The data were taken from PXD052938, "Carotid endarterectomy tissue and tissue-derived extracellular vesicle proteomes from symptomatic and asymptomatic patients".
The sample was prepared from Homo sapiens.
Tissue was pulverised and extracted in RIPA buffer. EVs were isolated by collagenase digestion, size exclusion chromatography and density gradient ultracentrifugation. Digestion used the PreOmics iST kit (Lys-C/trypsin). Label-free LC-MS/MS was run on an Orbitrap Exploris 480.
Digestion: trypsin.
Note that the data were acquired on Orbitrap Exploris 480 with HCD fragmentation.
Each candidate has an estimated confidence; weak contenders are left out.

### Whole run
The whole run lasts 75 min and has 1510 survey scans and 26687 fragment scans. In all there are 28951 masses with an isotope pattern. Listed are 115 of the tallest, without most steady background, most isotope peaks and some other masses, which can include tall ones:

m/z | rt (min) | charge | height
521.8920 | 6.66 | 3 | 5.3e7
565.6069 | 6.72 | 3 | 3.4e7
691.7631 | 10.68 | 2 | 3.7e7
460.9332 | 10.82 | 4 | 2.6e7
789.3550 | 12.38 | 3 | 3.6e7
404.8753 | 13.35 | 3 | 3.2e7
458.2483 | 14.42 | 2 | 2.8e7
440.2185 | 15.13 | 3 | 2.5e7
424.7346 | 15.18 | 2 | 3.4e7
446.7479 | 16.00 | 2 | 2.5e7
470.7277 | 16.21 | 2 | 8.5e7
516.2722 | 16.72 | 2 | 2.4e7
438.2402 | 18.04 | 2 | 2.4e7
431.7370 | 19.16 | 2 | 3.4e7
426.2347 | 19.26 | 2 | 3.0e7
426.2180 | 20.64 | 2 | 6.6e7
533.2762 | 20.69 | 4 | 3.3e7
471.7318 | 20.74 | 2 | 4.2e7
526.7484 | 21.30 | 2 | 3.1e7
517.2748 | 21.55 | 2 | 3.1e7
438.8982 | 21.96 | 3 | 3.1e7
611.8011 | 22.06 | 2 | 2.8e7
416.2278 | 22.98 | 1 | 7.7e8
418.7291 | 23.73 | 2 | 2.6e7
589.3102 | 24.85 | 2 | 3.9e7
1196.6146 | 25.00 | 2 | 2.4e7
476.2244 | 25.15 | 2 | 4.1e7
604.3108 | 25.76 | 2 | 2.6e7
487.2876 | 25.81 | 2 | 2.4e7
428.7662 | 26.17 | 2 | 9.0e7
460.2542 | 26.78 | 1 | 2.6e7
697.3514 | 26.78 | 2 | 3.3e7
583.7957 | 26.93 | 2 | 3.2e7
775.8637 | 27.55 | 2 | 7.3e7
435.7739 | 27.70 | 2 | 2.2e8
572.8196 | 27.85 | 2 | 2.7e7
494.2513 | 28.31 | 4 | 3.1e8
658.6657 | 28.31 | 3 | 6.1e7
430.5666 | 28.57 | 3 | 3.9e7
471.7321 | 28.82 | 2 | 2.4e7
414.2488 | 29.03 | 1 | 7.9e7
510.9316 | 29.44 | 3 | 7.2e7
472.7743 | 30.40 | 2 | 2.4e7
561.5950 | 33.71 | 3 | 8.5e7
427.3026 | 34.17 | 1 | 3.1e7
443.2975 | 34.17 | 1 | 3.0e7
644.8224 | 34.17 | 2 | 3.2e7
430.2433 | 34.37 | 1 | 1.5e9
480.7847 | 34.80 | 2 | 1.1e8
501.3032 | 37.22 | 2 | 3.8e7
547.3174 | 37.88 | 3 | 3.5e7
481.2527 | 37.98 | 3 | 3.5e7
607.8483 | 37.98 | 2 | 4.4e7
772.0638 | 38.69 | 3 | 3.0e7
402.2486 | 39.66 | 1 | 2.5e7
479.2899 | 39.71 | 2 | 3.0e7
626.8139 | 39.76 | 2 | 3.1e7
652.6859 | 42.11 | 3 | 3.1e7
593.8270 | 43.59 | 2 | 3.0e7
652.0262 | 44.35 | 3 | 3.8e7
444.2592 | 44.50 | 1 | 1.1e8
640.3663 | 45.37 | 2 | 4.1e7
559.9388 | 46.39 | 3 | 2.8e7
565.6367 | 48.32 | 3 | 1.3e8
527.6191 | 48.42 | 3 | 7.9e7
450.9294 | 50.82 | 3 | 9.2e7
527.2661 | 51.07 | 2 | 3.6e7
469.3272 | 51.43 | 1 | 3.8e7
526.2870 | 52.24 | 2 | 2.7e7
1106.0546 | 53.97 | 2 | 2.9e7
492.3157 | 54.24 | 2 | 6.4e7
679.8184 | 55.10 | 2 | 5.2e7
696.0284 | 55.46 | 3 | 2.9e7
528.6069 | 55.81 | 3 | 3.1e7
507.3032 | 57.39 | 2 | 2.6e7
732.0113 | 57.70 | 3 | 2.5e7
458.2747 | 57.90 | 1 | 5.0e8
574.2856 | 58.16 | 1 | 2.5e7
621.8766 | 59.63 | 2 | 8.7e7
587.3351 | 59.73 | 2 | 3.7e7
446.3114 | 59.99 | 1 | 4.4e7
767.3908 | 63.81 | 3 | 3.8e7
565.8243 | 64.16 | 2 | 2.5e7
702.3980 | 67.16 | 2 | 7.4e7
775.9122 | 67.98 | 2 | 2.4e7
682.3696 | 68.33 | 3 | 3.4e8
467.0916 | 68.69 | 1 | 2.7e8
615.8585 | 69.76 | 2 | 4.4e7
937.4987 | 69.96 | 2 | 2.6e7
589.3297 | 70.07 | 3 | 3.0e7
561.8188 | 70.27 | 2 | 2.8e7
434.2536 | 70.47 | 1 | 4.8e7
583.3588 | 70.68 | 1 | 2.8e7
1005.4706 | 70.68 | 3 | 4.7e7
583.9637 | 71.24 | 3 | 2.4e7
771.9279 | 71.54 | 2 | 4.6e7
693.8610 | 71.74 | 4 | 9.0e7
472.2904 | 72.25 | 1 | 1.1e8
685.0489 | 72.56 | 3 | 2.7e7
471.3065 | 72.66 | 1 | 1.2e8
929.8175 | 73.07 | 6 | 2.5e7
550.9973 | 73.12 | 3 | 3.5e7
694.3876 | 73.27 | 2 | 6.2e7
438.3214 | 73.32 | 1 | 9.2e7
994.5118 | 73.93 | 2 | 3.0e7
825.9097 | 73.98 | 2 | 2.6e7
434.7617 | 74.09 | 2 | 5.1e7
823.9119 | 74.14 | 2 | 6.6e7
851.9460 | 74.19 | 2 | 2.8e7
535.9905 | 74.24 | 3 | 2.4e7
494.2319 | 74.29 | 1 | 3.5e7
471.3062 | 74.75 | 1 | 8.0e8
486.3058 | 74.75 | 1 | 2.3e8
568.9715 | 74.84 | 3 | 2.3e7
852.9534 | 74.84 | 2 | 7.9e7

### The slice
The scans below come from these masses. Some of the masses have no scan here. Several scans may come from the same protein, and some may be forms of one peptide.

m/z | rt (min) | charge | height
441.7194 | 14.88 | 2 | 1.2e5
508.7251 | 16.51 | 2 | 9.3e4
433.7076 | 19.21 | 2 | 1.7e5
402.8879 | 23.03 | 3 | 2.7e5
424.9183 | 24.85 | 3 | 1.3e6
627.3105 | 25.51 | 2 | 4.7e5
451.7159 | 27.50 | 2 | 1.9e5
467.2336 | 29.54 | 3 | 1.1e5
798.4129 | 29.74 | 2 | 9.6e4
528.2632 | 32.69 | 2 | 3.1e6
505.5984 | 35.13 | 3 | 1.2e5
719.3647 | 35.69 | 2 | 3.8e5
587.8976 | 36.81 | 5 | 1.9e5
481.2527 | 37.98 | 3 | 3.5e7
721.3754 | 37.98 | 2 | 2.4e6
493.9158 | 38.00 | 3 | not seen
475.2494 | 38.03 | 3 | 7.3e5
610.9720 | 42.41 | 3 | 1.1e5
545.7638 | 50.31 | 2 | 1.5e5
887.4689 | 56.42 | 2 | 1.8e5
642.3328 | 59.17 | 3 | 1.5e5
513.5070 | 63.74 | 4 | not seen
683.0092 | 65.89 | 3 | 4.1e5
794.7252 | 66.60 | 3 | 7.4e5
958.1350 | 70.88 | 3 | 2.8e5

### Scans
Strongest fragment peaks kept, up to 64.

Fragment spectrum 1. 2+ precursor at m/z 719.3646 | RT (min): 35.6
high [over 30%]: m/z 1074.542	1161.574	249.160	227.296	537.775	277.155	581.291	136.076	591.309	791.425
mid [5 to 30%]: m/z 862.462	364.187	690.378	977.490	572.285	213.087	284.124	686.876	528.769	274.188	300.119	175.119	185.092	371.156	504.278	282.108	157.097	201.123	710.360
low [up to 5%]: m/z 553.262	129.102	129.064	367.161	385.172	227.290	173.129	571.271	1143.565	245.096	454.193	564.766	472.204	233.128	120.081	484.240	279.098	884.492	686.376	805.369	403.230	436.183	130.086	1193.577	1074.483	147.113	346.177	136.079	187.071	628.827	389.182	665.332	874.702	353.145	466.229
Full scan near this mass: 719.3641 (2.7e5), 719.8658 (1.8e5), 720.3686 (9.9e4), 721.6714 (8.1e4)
Best match: YLSPDATVSTEVR
Confidence: 99%
Source protein: Adipocyte enhancer-binding protein 1 (AEBP1, Q8IUX7)
Fragment annotation:
| m/z | ion |
|---|---|
| 1074.542 | y10 |
| 1161.574 | y11 |
| 249.160 | a2 |
| 537.775 | y10++ |
| 277.155 | b2 |
| 581.291 | y11++ |
| 136.076 | imm Y |
| 591.309 | y5 |
| 791.425 | y7 |
| 862.462 | y8 |
| 364.187 | b3 |
| 690.378 | y6 |
| 977.490 | y9 |
| 572.285 | y11-H2O++ |
| 213.087 | internal-PD |
| 284.124 | internal-PDA |
| 528.769 | y10-H2O++ |
| 274.188 | y2 |
| 300.119 | internal-SPD |
| 175.119 | y1 |
| 185.092 | internal-SP |
| 371.156 | internal-SPDA |
| 504.278 | y4 |
| 282.108 | internal-SPD-H2O |
| 157.097 | internal-SP-CO |
| 201.123 | internal-LS |
| 710.360 | precursor-H2O++ |
| 385.172 | internal-PDAT |
| 173.129 | internal-LS-CO |
| 571.271 | internal-PDATVS |
| 1143.565 | y11-H2O |
| 484.240 | internal-PDATV |
| 403.230 | y3 |
| 346.177 | b3-H2O |
| 187.071 | internal-DA |
| 628.827 | y12-H2O++ |

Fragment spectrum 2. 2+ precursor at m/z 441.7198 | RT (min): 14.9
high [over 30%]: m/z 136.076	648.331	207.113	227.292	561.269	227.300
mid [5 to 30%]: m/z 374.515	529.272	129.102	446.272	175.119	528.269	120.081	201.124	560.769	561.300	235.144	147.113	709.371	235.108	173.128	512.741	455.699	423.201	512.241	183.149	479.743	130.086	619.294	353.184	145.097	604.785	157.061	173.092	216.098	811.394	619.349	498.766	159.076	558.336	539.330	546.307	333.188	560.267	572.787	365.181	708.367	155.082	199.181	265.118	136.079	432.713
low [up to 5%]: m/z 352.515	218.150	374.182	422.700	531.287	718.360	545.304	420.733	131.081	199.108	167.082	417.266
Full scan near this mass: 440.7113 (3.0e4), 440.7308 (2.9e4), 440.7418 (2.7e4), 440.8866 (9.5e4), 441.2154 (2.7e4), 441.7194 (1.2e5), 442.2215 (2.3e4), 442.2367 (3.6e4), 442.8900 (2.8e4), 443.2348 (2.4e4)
Best match: AYSDLSRA
Confidence: 99%
Source protein: Serum amyloid P-component (APCS, P02743)
Fragment annotation:
| m/z | ion |
|---|---|
| 136.076 | imm Y |
| 648.331 | y6 |
| 207.113 | a2 |
| 446.272 | y4 |
| 561.300 | y5 |
| 235.108 | b2 |
| 811.394 | y7 |
| 333.188 | y3 |
| 432.713 | precursor-H2O++ |

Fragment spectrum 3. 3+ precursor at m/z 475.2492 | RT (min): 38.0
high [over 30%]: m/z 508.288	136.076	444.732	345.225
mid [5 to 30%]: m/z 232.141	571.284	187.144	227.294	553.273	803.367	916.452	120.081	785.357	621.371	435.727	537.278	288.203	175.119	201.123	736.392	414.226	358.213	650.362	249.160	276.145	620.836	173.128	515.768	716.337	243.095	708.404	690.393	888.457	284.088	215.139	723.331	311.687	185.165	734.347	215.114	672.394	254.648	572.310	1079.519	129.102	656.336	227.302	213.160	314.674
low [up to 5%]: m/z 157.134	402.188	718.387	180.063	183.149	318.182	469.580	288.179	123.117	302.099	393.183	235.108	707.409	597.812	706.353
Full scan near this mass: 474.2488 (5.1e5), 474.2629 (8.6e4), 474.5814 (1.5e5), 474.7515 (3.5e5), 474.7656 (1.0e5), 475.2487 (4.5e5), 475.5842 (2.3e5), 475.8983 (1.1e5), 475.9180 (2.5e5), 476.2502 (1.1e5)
Best match: ERVGEYS(-h2o)LYIGR
Confidence: 90%
Source protein: Serum amyloid P-component (APCS, P02743)
Fragment annotation:
| m/z | ion |
|---|---|
| 508.288 | y4 |
| 136.076 | imm Y |
| 345.225 | y3 |
| 232.141 | y2 |
| 571.284 | b5 |
| 553.273 | b5-H2O |
| 803.367 | b7 |
| 916.452 | b8 |
| 785.357 | b7-H2O |
| 621.371 | y5 |
| 175.119 | y1 |
| 716.337 | b6-H2O |
| 690.393 | y6 |
| 888.457 | a8 |
| 734.347 | b6 |
| 215.114 | y2-NH3 |
| 254.648 | y4++ |
| 1079.519 | b9 |
| 402.188 | b7++ |
| 393.183 | b7-H2O++ |
| 706.353 | a6 |

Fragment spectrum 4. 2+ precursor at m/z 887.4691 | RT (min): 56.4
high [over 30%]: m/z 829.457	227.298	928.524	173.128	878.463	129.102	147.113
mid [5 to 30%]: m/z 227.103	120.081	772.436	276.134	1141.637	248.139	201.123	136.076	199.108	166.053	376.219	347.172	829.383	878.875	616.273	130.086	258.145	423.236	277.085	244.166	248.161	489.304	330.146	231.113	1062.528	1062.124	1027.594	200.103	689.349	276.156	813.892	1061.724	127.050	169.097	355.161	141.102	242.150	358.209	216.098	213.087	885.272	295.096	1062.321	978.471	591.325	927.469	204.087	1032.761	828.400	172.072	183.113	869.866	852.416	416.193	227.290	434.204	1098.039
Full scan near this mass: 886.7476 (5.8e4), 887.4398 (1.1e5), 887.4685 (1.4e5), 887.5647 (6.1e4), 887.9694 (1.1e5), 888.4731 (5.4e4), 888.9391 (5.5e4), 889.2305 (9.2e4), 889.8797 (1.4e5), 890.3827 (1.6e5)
Best match: QFASQANVVGPWIQTK
Confidence: 99%
Source protein: Alpha-actinin-4 (ACTN4, O43707)
Fragment annotation:
| m/z | ion |
|---|---|
| 829.457 | y7 |
| 928.524 | y8 |
| 878.463 | precursor-H2O++ |
| 129.102 | y1-H2O |
| 147.113 | y1 |
| 120.081 | imm F |
| 772.436 | y6 |
| 276.134 | b2 |
| 1141.637 | y10 |
| 248.139 | a2 |
| 376.219 | y3 |
| 347.172 | b3 |
| 829.383 | b8-NH3 |
| 616.273 | b6-NH3 |
| 130.086 | y1-NH3 |
| 248.161 | y2 |
| 489.304 | y4 |
| 330.146 | b3-NH3 |
| 1027.594 | y9 |
| 200.103 | internal-QA |
| 242.150 | internal-IQ |
| 358.209 | y3-H2O |
| 216.098 | internal-SQ |
| 927.469 | b9-H2O |
| 828.400 | b8-H2O |
| 416.193 | b4-H2O |
| 434.204 | b4 |

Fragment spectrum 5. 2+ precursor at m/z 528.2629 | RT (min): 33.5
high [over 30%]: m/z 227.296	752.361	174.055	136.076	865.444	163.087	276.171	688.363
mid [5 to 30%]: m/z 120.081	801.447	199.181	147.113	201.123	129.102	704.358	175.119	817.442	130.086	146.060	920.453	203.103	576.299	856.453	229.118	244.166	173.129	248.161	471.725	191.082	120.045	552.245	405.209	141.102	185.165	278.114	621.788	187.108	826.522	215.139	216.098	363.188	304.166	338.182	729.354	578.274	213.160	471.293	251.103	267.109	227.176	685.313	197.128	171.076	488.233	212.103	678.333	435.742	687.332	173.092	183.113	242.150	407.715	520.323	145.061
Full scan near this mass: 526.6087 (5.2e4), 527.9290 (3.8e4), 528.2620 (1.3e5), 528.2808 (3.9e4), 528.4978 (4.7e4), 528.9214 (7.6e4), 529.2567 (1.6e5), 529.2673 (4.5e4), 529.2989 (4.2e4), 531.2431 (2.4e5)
Best match: no confident match

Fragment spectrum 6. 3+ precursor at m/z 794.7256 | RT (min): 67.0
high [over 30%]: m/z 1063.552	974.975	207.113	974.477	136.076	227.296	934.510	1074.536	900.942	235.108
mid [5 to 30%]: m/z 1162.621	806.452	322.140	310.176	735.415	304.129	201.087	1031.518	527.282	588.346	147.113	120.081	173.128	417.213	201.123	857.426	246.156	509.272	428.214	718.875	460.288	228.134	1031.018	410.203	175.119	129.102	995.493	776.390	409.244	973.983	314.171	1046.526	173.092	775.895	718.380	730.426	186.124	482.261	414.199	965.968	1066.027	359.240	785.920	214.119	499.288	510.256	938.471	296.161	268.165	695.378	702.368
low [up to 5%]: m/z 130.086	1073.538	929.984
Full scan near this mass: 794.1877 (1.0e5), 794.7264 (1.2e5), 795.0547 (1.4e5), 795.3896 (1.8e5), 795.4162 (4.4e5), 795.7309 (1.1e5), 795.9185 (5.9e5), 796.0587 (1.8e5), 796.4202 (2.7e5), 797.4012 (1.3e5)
Best match: AYSLFSYN(deam)TQGRDNELLVYK
Confidence: 55%
Other contenders: AYSLFSYNTQGRDN(deam)ELLVYK (prob. 25%); AYSLFSYNTQ(deam)GRDNELLVYK (prob. 10%)
Source protein: Serum amyloid P-component (APCS, P02743)
Fragment annotation (top candidate):
| m/z | ion |
|---|---|
| 974.975 | y16++ isotope |
| 207.113 | a2 |
| 974.477 | y16++ |
| 136.076 | imm Y |
| 1074.536 | y18++ |
| 900.942 | y15++ |
| 235.108 | b2 |
| 322.140 | b3 |
| 310.176 | y2 |
| 304.129 | b3-H2O |
| 1031.518 | y17++ isotope |
| 147.113 | y1 |
| 120.081 | imm F |
| 173.128 | internal-SL-CO |
| 417.213 | b4-H2O |
| 201.123 | internal-SL |
| 857.426 | y14++ |
| 1031.018 | y17++ |
| 129.102 | y1-H2O |
| 776.390 | y13++ isotope |
| 409.244 | y3 |
| 775.895 | y13++ |
| 718.380 | y12++ |
| 965.968 | y16-NH3++ |
| 1066.027 | y18-NH3++ |
| 130.086 | y1-NH3 |

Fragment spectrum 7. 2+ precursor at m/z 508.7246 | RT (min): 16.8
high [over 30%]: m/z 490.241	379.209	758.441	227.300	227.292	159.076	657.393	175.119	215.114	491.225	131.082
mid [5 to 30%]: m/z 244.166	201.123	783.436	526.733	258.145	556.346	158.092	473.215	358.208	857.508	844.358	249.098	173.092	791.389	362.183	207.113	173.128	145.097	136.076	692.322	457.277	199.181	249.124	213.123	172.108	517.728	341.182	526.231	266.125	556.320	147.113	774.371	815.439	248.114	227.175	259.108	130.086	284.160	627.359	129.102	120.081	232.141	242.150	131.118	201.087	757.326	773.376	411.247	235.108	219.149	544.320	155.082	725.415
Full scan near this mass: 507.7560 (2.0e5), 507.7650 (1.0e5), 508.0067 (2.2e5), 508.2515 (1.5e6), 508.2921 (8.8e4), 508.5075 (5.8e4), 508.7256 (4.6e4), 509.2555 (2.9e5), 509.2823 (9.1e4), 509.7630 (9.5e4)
Best match: TASGGDYW(kyn)R
Confidence: 35%
Source protein: Adipocyte enhancer-binding protein 1 (AEBP1, Q8IUX7), if the peptide is right
Fragment annotation:
| m/z | ion |
|---|---|
| 175.119 | y1 |
| 158.092 | y1-NH3 |
| 844.358 | y7 |
| 173.092 | b2 |
| 145.097 | a2 |
| 136.076 | imm Y |
| 757.326 | y6 |
| 155.082 | b2-H2O |

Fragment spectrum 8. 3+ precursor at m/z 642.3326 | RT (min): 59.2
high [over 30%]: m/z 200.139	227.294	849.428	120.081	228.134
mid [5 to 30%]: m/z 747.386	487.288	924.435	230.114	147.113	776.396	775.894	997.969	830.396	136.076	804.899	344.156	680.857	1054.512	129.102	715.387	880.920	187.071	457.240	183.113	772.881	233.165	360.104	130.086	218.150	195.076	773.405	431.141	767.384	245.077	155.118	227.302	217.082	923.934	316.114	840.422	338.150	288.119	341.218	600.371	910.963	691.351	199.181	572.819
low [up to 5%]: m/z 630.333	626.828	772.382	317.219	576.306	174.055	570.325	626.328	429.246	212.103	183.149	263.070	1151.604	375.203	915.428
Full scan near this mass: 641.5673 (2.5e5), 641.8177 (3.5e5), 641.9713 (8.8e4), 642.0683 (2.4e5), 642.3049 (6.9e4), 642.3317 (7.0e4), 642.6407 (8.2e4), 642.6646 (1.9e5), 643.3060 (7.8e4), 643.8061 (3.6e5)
Best match: NIFW(kyn)TDSNLDRIEVAK
Confidence: 90%
Source protein: Nidogen-1 (NID1, P14543)
Fragment annotation:
| m/z | ion |
|---|---|
| 200.139 | a2 |
| 849.428 | y14++ |
| 120.081 | imm F |
| 228.134 | b2 |
| 147.113 | y1 |
| 776.396 | y13++ isotope |
| 775.894 | y13++ |
| 680.857 | y12++ |
| 129.102 | y1-H2O |
| 130.086 | y1-NH3 |
| 218.150 | y2 |
| 767.384 | y13-NH3++ |
| 217.082 | internal-TD |
| 840.422 | y14-H2O++ |
| 338.150 | internal-FW(kyn) |
| 572.819 | y10++ |
| 630.333 | y11++ |
| 317.219 | y3 |
| 375.203 | b3 |

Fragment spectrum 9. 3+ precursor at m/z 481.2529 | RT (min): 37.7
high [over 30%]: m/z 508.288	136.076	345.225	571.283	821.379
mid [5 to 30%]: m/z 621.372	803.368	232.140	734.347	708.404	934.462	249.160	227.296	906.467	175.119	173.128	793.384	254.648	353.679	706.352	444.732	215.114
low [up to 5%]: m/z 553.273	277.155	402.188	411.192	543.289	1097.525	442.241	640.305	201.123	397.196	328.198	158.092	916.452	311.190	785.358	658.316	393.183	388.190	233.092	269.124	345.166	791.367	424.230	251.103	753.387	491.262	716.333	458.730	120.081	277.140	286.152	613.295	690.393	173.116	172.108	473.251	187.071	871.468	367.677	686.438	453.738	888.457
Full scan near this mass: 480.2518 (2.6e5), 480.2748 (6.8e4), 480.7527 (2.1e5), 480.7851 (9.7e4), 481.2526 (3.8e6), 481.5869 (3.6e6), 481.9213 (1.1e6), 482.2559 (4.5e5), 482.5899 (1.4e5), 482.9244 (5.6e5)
Relative to scan 3, the neutral mass is about 18.01 Da heavier. The peaks in common include scan 3's b5, b6, y1, y2, y3, y4, y4++ and y5. Moved by the same mass, divided by the ion's charge: that scan's b7 to 821.379, b7++ to 411.192, b8 to 934.462, b9 to 1097.525, y6 to 708.404.
Best match: ERVGEYSLYIGR
Confidence: 99%
Source protein: Serum amyloid P-component (APCS, P02743)
Fragment annotation:
| m/z | ion |
|---|---|
| 508.288 | y4 |
| 136.076 | imm Y |
| 345.225 | y3 |
| 571.283 | b5 |
| 821.379 | b7 |
| 621.372 | y5 |
| 803.368 | b7-H2O |
| 232.140 | y2 |
| 734.347 | b6 |
| 708.404 | y6 |
| 934.462 | b8 |
| 249.160 | internal-LY-CO |
| 906.467 | a8 |
| 175.119 | y1 |
| 173.128 | internal-SL-CO |
| 793.384 | a7 |
| 254.648 | y4++ |
| 706.352 | a6 |
| 215.114 | y2-NH3 |
| 553.273 | b5-H2O |
| 277.155 | internal-LY |
| 402.188 | b7-H2O++ |
| 411.192 | b7++ |
| 543.289 | a5 |
| 1097.525 | b9 |
| 442.241 | b4 |
| 201.123 | internal-SL |
| 328.198 | y3-NH3 |
| 158.092 | y1-NH3 |
| 916.452 | b8-H2O |
| 311.190 | y5++ |
| 233.092 | internal-YS-H2O |
| 269.124 | b2-NH3 |
| 424.230 | b4-H2O |
| 251.103 | internal-YS |
| 491.262 | y4-NH3 |
| 716.333 | b6-H2O |
| 458.730 | b8-H2O++ |
| 277.140 | b5-H2O++ |
| 286.152 | b2 |
| 690.393 | y6-H2O |
| 173.116 | y3++ |
| 187.071 | internal-GE |
| 871.468 | y7 |
| 367.677 | b6++ |

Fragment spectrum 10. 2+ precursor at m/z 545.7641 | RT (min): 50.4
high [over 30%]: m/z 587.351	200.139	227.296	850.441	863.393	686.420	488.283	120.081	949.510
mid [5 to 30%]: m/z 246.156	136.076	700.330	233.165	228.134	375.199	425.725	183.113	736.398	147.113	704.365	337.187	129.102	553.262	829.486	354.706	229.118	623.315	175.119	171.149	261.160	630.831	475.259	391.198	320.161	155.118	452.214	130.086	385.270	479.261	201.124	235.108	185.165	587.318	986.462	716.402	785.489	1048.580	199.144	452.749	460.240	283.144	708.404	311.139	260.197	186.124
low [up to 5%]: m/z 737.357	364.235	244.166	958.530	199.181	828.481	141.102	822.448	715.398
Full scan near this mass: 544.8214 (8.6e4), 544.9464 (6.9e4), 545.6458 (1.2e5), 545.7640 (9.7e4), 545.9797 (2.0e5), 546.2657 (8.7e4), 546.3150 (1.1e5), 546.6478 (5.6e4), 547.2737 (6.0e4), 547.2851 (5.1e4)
Best match: NLYFTDW(kyn)K
Confidence: 90%
Source protein: Nidogen-1 (NID1, P14543)
Fragment annotation:
| m/z | ion |
|---|---|
| 200.139 | a2 |
| 863.393 | y6 |
| 120.081 | imm F |
| 136.076 | imm Y |
| 700.330 | y5 |
| 228.134 | b2 |
| 147.113 | y1 |
| 337.187 | y2 |
| 129.102 | y1-H2O |
| 553.262 | y4 |
| 391.198 | b3 |
| 320.161 | y2-NH3 |
| 452.214 | y3 |
| 130.086 | y1-NH3 |

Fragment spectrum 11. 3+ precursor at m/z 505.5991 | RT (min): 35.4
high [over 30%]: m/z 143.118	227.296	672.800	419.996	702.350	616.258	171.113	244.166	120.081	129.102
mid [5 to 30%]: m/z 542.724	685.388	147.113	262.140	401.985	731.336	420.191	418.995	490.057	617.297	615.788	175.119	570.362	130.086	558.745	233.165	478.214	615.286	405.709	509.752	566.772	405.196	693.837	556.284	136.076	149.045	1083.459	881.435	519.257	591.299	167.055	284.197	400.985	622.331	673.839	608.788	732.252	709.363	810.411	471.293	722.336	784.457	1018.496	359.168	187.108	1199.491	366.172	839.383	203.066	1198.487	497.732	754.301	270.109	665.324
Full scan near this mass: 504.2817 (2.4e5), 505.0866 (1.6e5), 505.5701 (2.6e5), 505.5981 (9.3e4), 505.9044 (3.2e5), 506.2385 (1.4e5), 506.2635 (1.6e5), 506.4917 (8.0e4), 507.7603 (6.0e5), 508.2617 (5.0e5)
Best match: FKGEGPDVDVNLPK
Confidence: 99%
Source protein: Neuroblast differentiation-associated protein AHNAK (AHNAK, Q09666)
Fragment annotation:
| m/z | ion |
|---|---|
| 244.166 | y2 |
| 120.081 | imm F |
| 129.102 | y1-H2O |
| 685.388 | y6 |
| 147.113 | y1 |
| 731.336 | b7 |
| 570.362 | y5 |
| 130.086 | y1-NH3 |
| 519.257 | b5 |
| 471.293 | y4 |
| 784.457 | y7 |
| 366.172 | b7++ |

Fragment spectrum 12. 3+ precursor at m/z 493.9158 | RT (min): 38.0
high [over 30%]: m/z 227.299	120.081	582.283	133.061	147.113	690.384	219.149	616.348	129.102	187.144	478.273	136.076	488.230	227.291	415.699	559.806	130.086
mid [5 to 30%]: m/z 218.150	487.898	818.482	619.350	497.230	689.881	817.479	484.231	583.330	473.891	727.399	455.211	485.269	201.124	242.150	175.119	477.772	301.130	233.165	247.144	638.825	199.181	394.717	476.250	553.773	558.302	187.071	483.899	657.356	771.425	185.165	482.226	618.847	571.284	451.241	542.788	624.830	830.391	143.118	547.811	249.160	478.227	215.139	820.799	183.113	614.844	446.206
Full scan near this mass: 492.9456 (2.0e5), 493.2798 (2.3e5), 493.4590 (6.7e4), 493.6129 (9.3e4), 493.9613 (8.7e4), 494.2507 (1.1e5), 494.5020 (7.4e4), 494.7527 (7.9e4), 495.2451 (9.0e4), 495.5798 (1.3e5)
Best match: HQAQIDHYLGLAN
Confidence: 98%
Source protein: Reticulon-4 (RTN4, Q9NQC3)
Fragment annotation:
| m/z | ion |
|---|---|
| 582.283 | b10++ |
| 133.061 | y1 |
| 136.076 | imm Y |
| 488.230 | b8-H2O++ |
| 415.699 | b7++ |
| 497.230 | b8++ |
| 242.150 | internal-GLA |
| 638.825 | b11++ |
| 553.773 | b9++ |
| 187.071 | y2-NH3 |
| 830.391 | b7 |

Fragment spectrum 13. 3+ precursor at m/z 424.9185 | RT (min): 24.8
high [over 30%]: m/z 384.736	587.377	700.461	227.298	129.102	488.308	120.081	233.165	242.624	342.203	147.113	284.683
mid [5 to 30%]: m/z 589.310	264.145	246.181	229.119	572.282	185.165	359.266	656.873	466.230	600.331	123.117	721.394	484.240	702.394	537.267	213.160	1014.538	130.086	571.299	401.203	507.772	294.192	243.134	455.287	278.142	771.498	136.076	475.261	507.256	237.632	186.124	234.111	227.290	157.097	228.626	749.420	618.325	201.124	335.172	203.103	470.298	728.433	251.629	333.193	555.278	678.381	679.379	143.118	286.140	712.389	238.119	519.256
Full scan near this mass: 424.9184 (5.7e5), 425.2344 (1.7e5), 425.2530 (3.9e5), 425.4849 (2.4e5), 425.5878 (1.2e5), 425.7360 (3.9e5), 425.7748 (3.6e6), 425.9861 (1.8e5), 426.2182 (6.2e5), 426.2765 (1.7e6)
Best match: KDVTEIDILVK
Confidence: 99%
Source protein: Glycoprotein integral membrane protein 1 (GINM1, Q9NU53)
Fragment annotation:
| m/z | ion |
|---|---|
| 587.377 | y5 |
| 700.461 | y6 |
| 129.102 | y1-H2O |
| 342.203 | internal-IDI |
| 147.113 | y1 |
| 246.181 | y2 |
| 359.266 | y3 |
| 130.086 | y1-NH3 |
| 401.203 | b7++ |
| 294.192 | y5++ |
| 455.287 | internal-IDIL |
| 278.142 | b5-H2O++ |
| 555.278 | b5-H2O |

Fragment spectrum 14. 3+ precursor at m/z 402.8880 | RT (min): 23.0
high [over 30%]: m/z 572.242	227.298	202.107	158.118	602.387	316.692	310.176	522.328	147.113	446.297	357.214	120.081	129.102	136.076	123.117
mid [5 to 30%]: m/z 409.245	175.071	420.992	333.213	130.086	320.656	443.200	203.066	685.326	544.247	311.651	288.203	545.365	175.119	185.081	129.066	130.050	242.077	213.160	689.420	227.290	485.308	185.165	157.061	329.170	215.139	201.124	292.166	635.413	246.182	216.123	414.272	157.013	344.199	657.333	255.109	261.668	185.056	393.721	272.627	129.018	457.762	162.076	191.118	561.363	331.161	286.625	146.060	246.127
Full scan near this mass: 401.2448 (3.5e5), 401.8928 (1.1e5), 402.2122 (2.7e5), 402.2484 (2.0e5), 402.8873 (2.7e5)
Best match: GRDNELLVYK
Confidence: 99%
Source protein: Serum amyloid P-component (APCS, P02743)
Fragment annotation:
| m/z | ion |
|---|---|
| 572.242 | b5 |
| 310.176 | y2 |
| 522.328 | y4 |
| 147.113 | y1 |
| 129.102 | y1-H2O |
| 136.076 | imm Y |
| 409.245 | y3 |
| 130.086 | y1-NH3 |
| 443.200 | b4 |
| 685.326 | b6 |
| 544.247 | a5 |
| 292.166 | y2-H2O |
| 635.413 | y5 |
| 657.333 | a6 |
| 261.668 | y4++ |
| 286.625 | b5++ |

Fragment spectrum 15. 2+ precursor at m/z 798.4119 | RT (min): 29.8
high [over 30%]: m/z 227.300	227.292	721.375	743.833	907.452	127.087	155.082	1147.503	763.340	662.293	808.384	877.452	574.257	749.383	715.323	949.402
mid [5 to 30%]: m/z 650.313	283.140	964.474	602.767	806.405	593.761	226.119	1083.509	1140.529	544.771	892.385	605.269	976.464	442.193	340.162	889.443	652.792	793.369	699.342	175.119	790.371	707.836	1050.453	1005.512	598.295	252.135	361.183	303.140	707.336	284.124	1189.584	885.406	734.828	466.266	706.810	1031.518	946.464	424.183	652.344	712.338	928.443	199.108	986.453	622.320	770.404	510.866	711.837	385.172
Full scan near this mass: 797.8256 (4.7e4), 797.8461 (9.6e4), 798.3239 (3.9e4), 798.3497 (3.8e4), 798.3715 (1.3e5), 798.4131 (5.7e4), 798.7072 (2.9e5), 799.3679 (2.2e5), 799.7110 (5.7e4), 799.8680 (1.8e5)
Best match: GPPPELQPQPEGPPR
Confidence: 90%
Source protein: Laminin subunit alpha-5 (LAMA5, O15230)
Fragment annotation:
| m/z | ion |
|---|---|
| 721.375 | y13++ |
| 127.087 | a2 |
| 155.082 | b2 |
| 877.452 | y8 |
| 175.119 | y1 |
| 1005.512 | y9 |
| 252.135 | b3 |
| 652.344 | y6 |

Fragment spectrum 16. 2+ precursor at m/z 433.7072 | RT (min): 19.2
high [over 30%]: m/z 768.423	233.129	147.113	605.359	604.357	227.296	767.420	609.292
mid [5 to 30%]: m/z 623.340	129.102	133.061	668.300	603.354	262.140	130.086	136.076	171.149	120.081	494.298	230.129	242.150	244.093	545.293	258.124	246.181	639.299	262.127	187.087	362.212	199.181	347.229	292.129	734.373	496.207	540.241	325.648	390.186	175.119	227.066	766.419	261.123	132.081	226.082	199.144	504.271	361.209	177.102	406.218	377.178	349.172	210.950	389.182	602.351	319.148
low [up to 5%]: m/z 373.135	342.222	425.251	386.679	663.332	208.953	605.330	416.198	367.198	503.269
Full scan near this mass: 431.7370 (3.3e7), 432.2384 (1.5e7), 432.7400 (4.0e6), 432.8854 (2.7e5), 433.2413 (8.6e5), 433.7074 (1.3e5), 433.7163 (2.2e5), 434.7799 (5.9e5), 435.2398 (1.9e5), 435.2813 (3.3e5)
Best match: AWLM(ox)SDK
Confidence: 99%
Source protein: Mannosyl-oligosaccharide 1,2-alpha-mannosidase IA (MAN1A1, P33908) (or a close relative)
Fragment annotation:
| m/z | ion |
|---|---|
| 147.113 | y1 |
| 609.292 | y5 |
| 129.102 | y1-H2O |
| 262.140 | y2 |
| 130.086 | y1-NH3 |
| 230.129 | a2 |
| 545.293 | y5-CH4SO |
| 258.124 | b2 |
| 496.207 | y4 |
| 349.172 | y3 |
| 389.182 | y6-H2O++ |

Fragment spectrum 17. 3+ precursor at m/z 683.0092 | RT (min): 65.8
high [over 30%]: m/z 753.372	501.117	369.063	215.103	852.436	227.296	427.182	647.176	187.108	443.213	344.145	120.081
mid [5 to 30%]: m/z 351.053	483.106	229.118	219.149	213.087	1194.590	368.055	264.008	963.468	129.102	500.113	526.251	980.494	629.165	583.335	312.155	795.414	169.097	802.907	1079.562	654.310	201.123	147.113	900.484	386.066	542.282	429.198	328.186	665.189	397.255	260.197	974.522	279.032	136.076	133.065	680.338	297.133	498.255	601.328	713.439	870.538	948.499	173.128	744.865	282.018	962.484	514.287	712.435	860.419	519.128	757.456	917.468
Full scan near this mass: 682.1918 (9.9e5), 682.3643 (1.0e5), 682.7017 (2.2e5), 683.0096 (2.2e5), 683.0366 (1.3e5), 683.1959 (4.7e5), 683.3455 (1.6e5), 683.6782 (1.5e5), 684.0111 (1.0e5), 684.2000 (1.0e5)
Best match: VDIDVPDVDVQGPDWHLK
Confidence: 99%
Source protein: Neuroblast differentiation-associated protein AHNAK (AHNAK, Q09666)
Fragment annotation:
| m/z | ion |
|---|---|
| 753.372 | y13++ |
| 215.103 | b2 |
| 852.436 | y7 |
| 427.182 | internal-DVPD |
| 187.108 | a2 |
| 443.213 | b4 |
| 344.145 | internal-DID |
| 1194.590 | y10 |
| 963.468 | y8-NH3 |
| 129.102 | y1-H2O |
| 526.251 | internal-PDVDV |
| 980.494 | y8 |
| 583.335 | y4 |
| 312.155 | internal-DVP |
| 795.414 | y6 |
| 802.907 | y14++ |
| 1079.562 | y9 |
| 654.310 | internal-PDVDVQ |
| 147.113 | y1 |
| 542.282 | b5 |
| 429.198 | internal-DVDV |
| 328.186 | b3 |
| 397.255 | y3 |
| 260.197 | y2 |
| 744.865 | y13-NH3++ |
| 962.484 | y8-H2O |
| 514.287 | a5 |
| 860.419 | y15++ |

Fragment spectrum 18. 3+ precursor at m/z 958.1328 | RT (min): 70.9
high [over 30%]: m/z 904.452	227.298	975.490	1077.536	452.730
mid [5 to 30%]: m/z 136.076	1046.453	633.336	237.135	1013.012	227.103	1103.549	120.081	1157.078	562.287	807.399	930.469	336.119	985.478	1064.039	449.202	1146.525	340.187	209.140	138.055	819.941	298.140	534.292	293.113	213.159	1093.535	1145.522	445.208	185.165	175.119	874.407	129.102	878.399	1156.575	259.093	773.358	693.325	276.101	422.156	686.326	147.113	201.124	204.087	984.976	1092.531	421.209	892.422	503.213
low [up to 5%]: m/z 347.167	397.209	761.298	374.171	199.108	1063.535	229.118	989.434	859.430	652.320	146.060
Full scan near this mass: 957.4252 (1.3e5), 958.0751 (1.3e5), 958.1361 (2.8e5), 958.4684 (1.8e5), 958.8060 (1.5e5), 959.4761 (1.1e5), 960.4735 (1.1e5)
Best match: HVPEAVPEAFPELYW(kyn)QAPPSYLGDR
Confidence: 85%
Source protein: Laminin subunit alpha-5 (LAMA5, O15230)
Fragment annotation:
| m/z | ion |
|---|---|
| 904.452 | y8 |
| 975.490 | y9 |
| 1077.536 | b10 |
| 452.730 | y8++ |
| 136.076 | imm Y |
| 633.336 | b6 |
| 237.135 | b2 |
| 227.103 | internal-PE |
| 1103.549 | y10 |
| 120.081 | imm F |
| 807.399 | y7 |
| 930.469 | b9 |
| 985.478 | b17++ isotope |
| 449.202 | internal-YLGD |
| 340.187 | internal-PEL |
| 209.140 | a2 |
| 298.140 | internal-PEA |
| 445.208 | internal-PEAF |
| 175.119 | y1 |
| 1156.575 | b11-H2O |
| 693.325 | y6-NH3 |
| 984.976 | b17++ |
| 421.209 | internal-SYLG |
| 347.167 | y3 |
| 397.209 | internal-VPEA |
| 374.171 | internal-FPE |
| 199.108 | internal-PE-CO |
| 859.430 | b8 |
| 652.320 | b12++ |

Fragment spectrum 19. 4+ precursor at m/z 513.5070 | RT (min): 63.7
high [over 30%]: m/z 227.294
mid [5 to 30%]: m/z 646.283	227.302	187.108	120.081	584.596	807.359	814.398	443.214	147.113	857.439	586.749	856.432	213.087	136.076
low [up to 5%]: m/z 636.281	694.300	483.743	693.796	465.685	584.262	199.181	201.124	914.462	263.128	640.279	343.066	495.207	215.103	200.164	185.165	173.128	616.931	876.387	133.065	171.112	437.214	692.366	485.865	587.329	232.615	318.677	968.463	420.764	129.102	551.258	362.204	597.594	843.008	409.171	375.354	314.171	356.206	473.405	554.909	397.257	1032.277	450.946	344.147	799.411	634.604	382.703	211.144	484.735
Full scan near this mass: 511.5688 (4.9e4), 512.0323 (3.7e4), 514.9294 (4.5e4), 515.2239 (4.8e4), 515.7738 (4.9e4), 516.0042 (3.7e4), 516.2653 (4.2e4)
Best match: VDIDVPDVDVQGPDW(kyn)HLK
Confidence: 40%
Source protein: Neuroblast differentiation-associated protein AHNAK (AHNAK, Q09666), if the peptide is right
Fragment annotation:
| m/z | ion |
|---|---|
| 187.108 | a2 |
| 443.214 | b4 |
| 147.113 | y1 |
| 857.439 | y7 isotope |
| 856.432 | y7 |
| 483.743 | y8-H2O++ |
| 215.103 | b2 |
| 587.329 | y4 |
| 968.463 | b9 |
| 129.102 | y1-H2O |
| 397.257 | y3 |
| 799.411 | y6 |

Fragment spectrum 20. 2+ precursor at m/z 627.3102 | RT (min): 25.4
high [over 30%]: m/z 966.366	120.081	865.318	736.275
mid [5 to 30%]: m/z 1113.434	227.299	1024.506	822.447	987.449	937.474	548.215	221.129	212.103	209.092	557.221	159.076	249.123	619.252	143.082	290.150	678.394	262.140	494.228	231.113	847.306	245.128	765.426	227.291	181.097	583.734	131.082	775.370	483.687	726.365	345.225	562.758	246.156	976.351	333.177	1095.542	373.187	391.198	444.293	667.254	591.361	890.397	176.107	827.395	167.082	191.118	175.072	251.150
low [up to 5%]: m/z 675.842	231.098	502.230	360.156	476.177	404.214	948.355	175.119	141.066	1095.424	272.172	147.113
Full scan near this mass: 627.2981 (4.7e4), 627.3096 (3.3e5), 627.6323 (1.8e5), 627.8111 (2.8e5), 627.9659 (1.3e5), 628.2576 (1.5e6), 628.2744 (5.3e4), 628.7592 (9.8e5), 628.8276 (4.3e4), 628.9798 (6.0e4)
Best match: ASASDGSSFVVAR
Confidence: 99%
Source protein: Golgi-associated plant pathogenesis-related protein 1 (GLIPR2, Q9H4G4)
Fragment annotation:
| m/z | ion |
|---|---|
| 120.081 | imm F |
| 1024.506 | y10 |
| 822.447 | y8 |
| 937.474 | y9 |
| 212.103 | b3-H2O |
| 159.076 | b2 |
| 678.394 | y6 |
| 765.426 | y7 |
| 131.082 | a2 |
| 345.225 | y3 |
| 246.156 | y2 |
| 1095.542 | y11 |
| 444.293 | y4 |
| 591.361 | y5 |
| 175.119 | y1 |
| 141.066 | b2-H2O |

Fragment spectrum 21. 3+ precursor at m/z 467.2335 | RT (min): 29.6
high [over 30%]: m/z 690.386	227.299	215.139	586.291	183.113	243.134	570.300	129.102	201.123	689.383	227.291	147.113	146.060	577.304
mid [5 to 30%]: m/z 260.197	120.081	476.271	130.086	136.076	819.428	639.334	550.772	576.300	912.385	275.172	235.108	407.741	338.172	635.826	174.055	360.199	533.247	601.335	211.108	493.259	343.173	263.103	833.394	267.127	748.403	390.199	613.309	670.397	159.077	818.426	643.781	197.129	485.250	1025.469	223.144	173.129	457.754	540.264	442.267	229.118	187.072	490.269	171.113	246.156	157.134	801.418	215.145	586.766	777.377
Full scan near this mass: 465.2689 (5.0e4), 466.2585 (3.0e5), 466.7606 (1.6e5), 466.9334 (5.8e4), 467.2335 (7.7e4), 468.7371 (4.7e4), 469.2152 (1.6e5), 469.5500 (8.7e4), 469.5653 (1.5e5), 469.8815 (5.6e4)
Best match: EVADRW(kyn)YSEIK
Confidence: 85%
Source protein: Golgi-associated plant pathogenesis-related protein 1 (GLIPR2, Q9H4G4)
Fragment annotation:
| m/z | ion |
|---|---|
| 586.291 | y9++ |
| 129.102 | y1-H2O |
| 201.123 | a2 |
| 147.113 | y1 |
| 260.197 | y2 |
| 476.271 | y4 |
| 130.086 | y1-NH3 |
| 136.076 | imm Y |
| 639.334 | y5 |
| 550.772 | y8++ |
| 635.826 | y10++ |
| 533.247 | internal-ADRW(kyn) |
| 211.108 | b2-H2O |
| 493.259 | y7++ |
| 343.173 | internal-ADR |
| 229.118 | b2 |

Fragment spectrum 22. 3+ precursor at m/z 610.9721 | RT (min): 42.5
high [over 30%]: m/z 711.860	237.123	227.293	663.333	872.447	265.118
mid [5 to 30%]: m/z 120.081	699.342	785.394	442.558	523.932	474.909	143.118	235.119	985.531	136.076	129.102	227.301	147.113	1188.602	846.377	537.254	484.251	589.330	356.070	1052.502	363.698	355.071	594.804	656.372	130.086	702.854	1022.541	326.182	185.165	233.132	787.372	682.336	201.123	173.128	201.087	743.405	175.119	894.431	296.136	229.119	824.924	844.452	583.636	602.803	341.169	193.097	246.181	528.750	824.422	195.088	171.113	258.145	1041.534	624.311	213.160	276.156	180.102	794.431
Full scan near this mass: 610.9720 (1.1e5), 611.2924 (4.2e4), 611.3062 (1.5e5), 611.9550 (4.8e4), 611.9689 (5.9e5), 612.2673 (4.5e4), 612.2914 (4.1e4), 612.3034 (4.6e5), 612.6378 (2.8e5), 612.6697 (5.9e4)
Best match: AVDRTLSELM(ox)SQTGHLG
Confidence: 99%
Source protein: Laminin subunit alpha-5 (LAMA5, O15230)
Fragment annotation:
| m/z | ion |
|---|---|
| 872.447 | b8 |
| 699.342 | y7 |
| 143.118 | a2 |
| 985.531 | b9 |
| 846.377 | y8 |
| 484.251 | y5 |
| 656.372 | b6 |
| 326.182 | y3 |
| 743.405 | b7 |
| 844.452 | a8 |
| 341.169 | y7-H2O++ |
| 171.113 | b2 |
| 258.145 | a3 |

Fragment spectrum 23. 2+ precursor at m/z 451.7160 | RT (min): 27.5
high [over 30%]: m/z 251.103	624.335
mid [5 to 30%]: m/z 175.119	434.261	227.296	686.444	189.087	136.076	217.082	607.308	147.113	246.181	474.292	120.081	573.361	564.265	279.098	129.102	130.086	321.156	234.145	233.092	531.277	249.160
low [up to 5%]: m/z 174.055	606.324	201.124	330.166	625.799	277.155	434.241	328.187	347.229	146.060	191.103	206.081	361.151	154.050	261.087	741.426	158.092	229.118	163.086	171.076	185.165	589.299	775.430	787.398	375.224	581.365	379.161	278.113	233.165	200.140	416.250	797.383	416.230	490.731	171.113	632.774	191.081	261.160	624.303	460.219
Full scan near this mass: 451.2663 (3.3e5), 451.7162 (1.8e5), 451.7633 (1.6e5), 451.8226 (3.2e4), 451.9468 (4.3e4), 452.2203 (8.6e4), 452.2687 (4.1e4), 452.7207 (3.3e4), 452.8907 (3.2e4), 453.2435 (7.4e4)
Best match: DYW(kyn)STVK
Confidence: 90%
Source protein: Apolipoprotein C-III (APOC3, P02656)
Fragment annotation:
| m/z | ion |
|---|---|
| 251.103 | a2 |
| 624.335 | y5 |
| 434.261 | y4 |
| 189.087 | internal-ST |
| 136.076 | imm Y |
| 607.308 | y5-NH3 |
| 147.113 | y1 |
| 246.181 | y2 |
| 279.098 | b2 |
| 129.102 | y1-H2O |
| 130.086 | y1-NH3 |
| 606.324 | y5-H2O |
| 201.124 | internal-TV |
| 347.229 | y3 |
| 361.151 | internal-W(kyn)ST-H2O |
| 261.087 | b2-H2O |
| 171.076 | internal-ST-H2O |
| 787.398 | y6 |
| 379.161 | internal-W(kyn)ST |
| 278.113 | internal-W(kyn)S |
| 416.250 | y4-H2O |

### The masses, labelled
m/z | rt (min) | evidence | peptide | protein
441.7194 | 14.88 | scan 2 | AYSDLSRA | APCS
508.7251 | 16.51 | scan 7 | TASGGDYW(kyn)R (only a guess) | AEBP1, if the peptide is right
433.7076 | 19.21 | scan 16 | AWLM(ox)SDK | MAN1A1 (or a close relative)
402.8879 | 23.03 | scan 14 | GRDNELLVYK | APCS
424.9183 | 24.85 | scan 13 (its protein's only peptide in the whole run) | KDVTEIDILVK | GINM1 (rests on one peptide)
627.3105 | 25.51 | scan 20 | ASASDGSSFVVAR | GLIPR2
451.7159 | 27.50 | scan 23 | DYW(kyn)STVK | APOC3
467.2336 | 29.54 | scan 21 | EVADRW(kyn)YSEIK | GLIPR2
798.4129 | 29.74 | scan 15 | GPPPELQPQPEGPPR | LAMA5
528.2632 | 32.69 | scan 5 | unlabelled | -
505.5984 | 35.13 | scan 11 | FKGEGPDVDVNLPK | AHNAK
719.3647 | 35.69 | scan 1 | YLSPDATVSTEVR | AEBP1
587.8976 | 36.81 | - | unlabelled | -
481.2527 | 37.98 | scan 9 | ERVGEYSLYIGR | APCS
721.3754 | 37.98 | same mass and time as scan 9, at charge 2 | ERVGEYSLYIGR | APCS
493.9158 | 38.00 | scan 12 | HQAQIDHYLGLAN | RTN4
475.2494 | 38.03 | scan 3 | ERVGEYS(-h2o)LYIGR | APCS
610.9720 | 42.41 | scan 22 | AVDRTLSELM(ox)SQTGHLG | LAMA5
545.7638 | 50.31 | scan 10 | NLYFTDW(kyn)K | NID1
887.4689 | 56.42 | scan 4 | QFASQANVVGPWIQTK | ACTN4
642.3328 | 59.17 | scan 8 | NIFW(kyn)TDSNLDRIEVAK | NID1
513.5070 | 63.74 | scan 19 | VDIDVPDVDVQGPDW(kyn)HLK (only a guess) | AHNAK, if the peptide is right
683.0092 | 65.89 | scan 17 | VDIDVPDVDVQGPDWHLK | AHNAK
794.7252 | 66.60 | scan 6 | AYSLFSYN(deam)TQGRDNELLVYK (site uncertain) | APCS
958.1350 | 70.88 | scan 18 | HVPEAVPEAFPELYW(kyn)QAPPSYLGDR | LAMA5

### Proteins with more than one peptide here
- Scans 2, 3, 6, 9 and 14: 4 peptides of Serum amyloid P-component (APCS, P02743). These scans cover residues 58-96 of its 223 residues.
- Scans 8 and 10: 2 peptides of Nidogen-1 (NID1, P14543). These scans cover residues 1034-1049 and 1162-1169 of its 1247 residues.
- Scans 11 and 17: 2 peptides of Neuroblast differentiation-associated protein AHNAK (AHNAK, Q09666). These scans cover residues 2779-2792 and 4170-4187 of its 5890 residues. Scan 19 may belong here too.
- Scans 15, 18 and 22: 3 peptides of Laminin subunit alpha-5 (LAMA5, O15230). These scans cover residues 1680-1704, 2284-2300 and 3229-3243 of its 3695 residues.
- Scans 20 and 21: 2 peptides of Golgi-associated plant pathogenesis-related protein 1 (GLIPR2, Q9H4G4). These scans cover residues 78-88 and 120-132 of its 154 residues.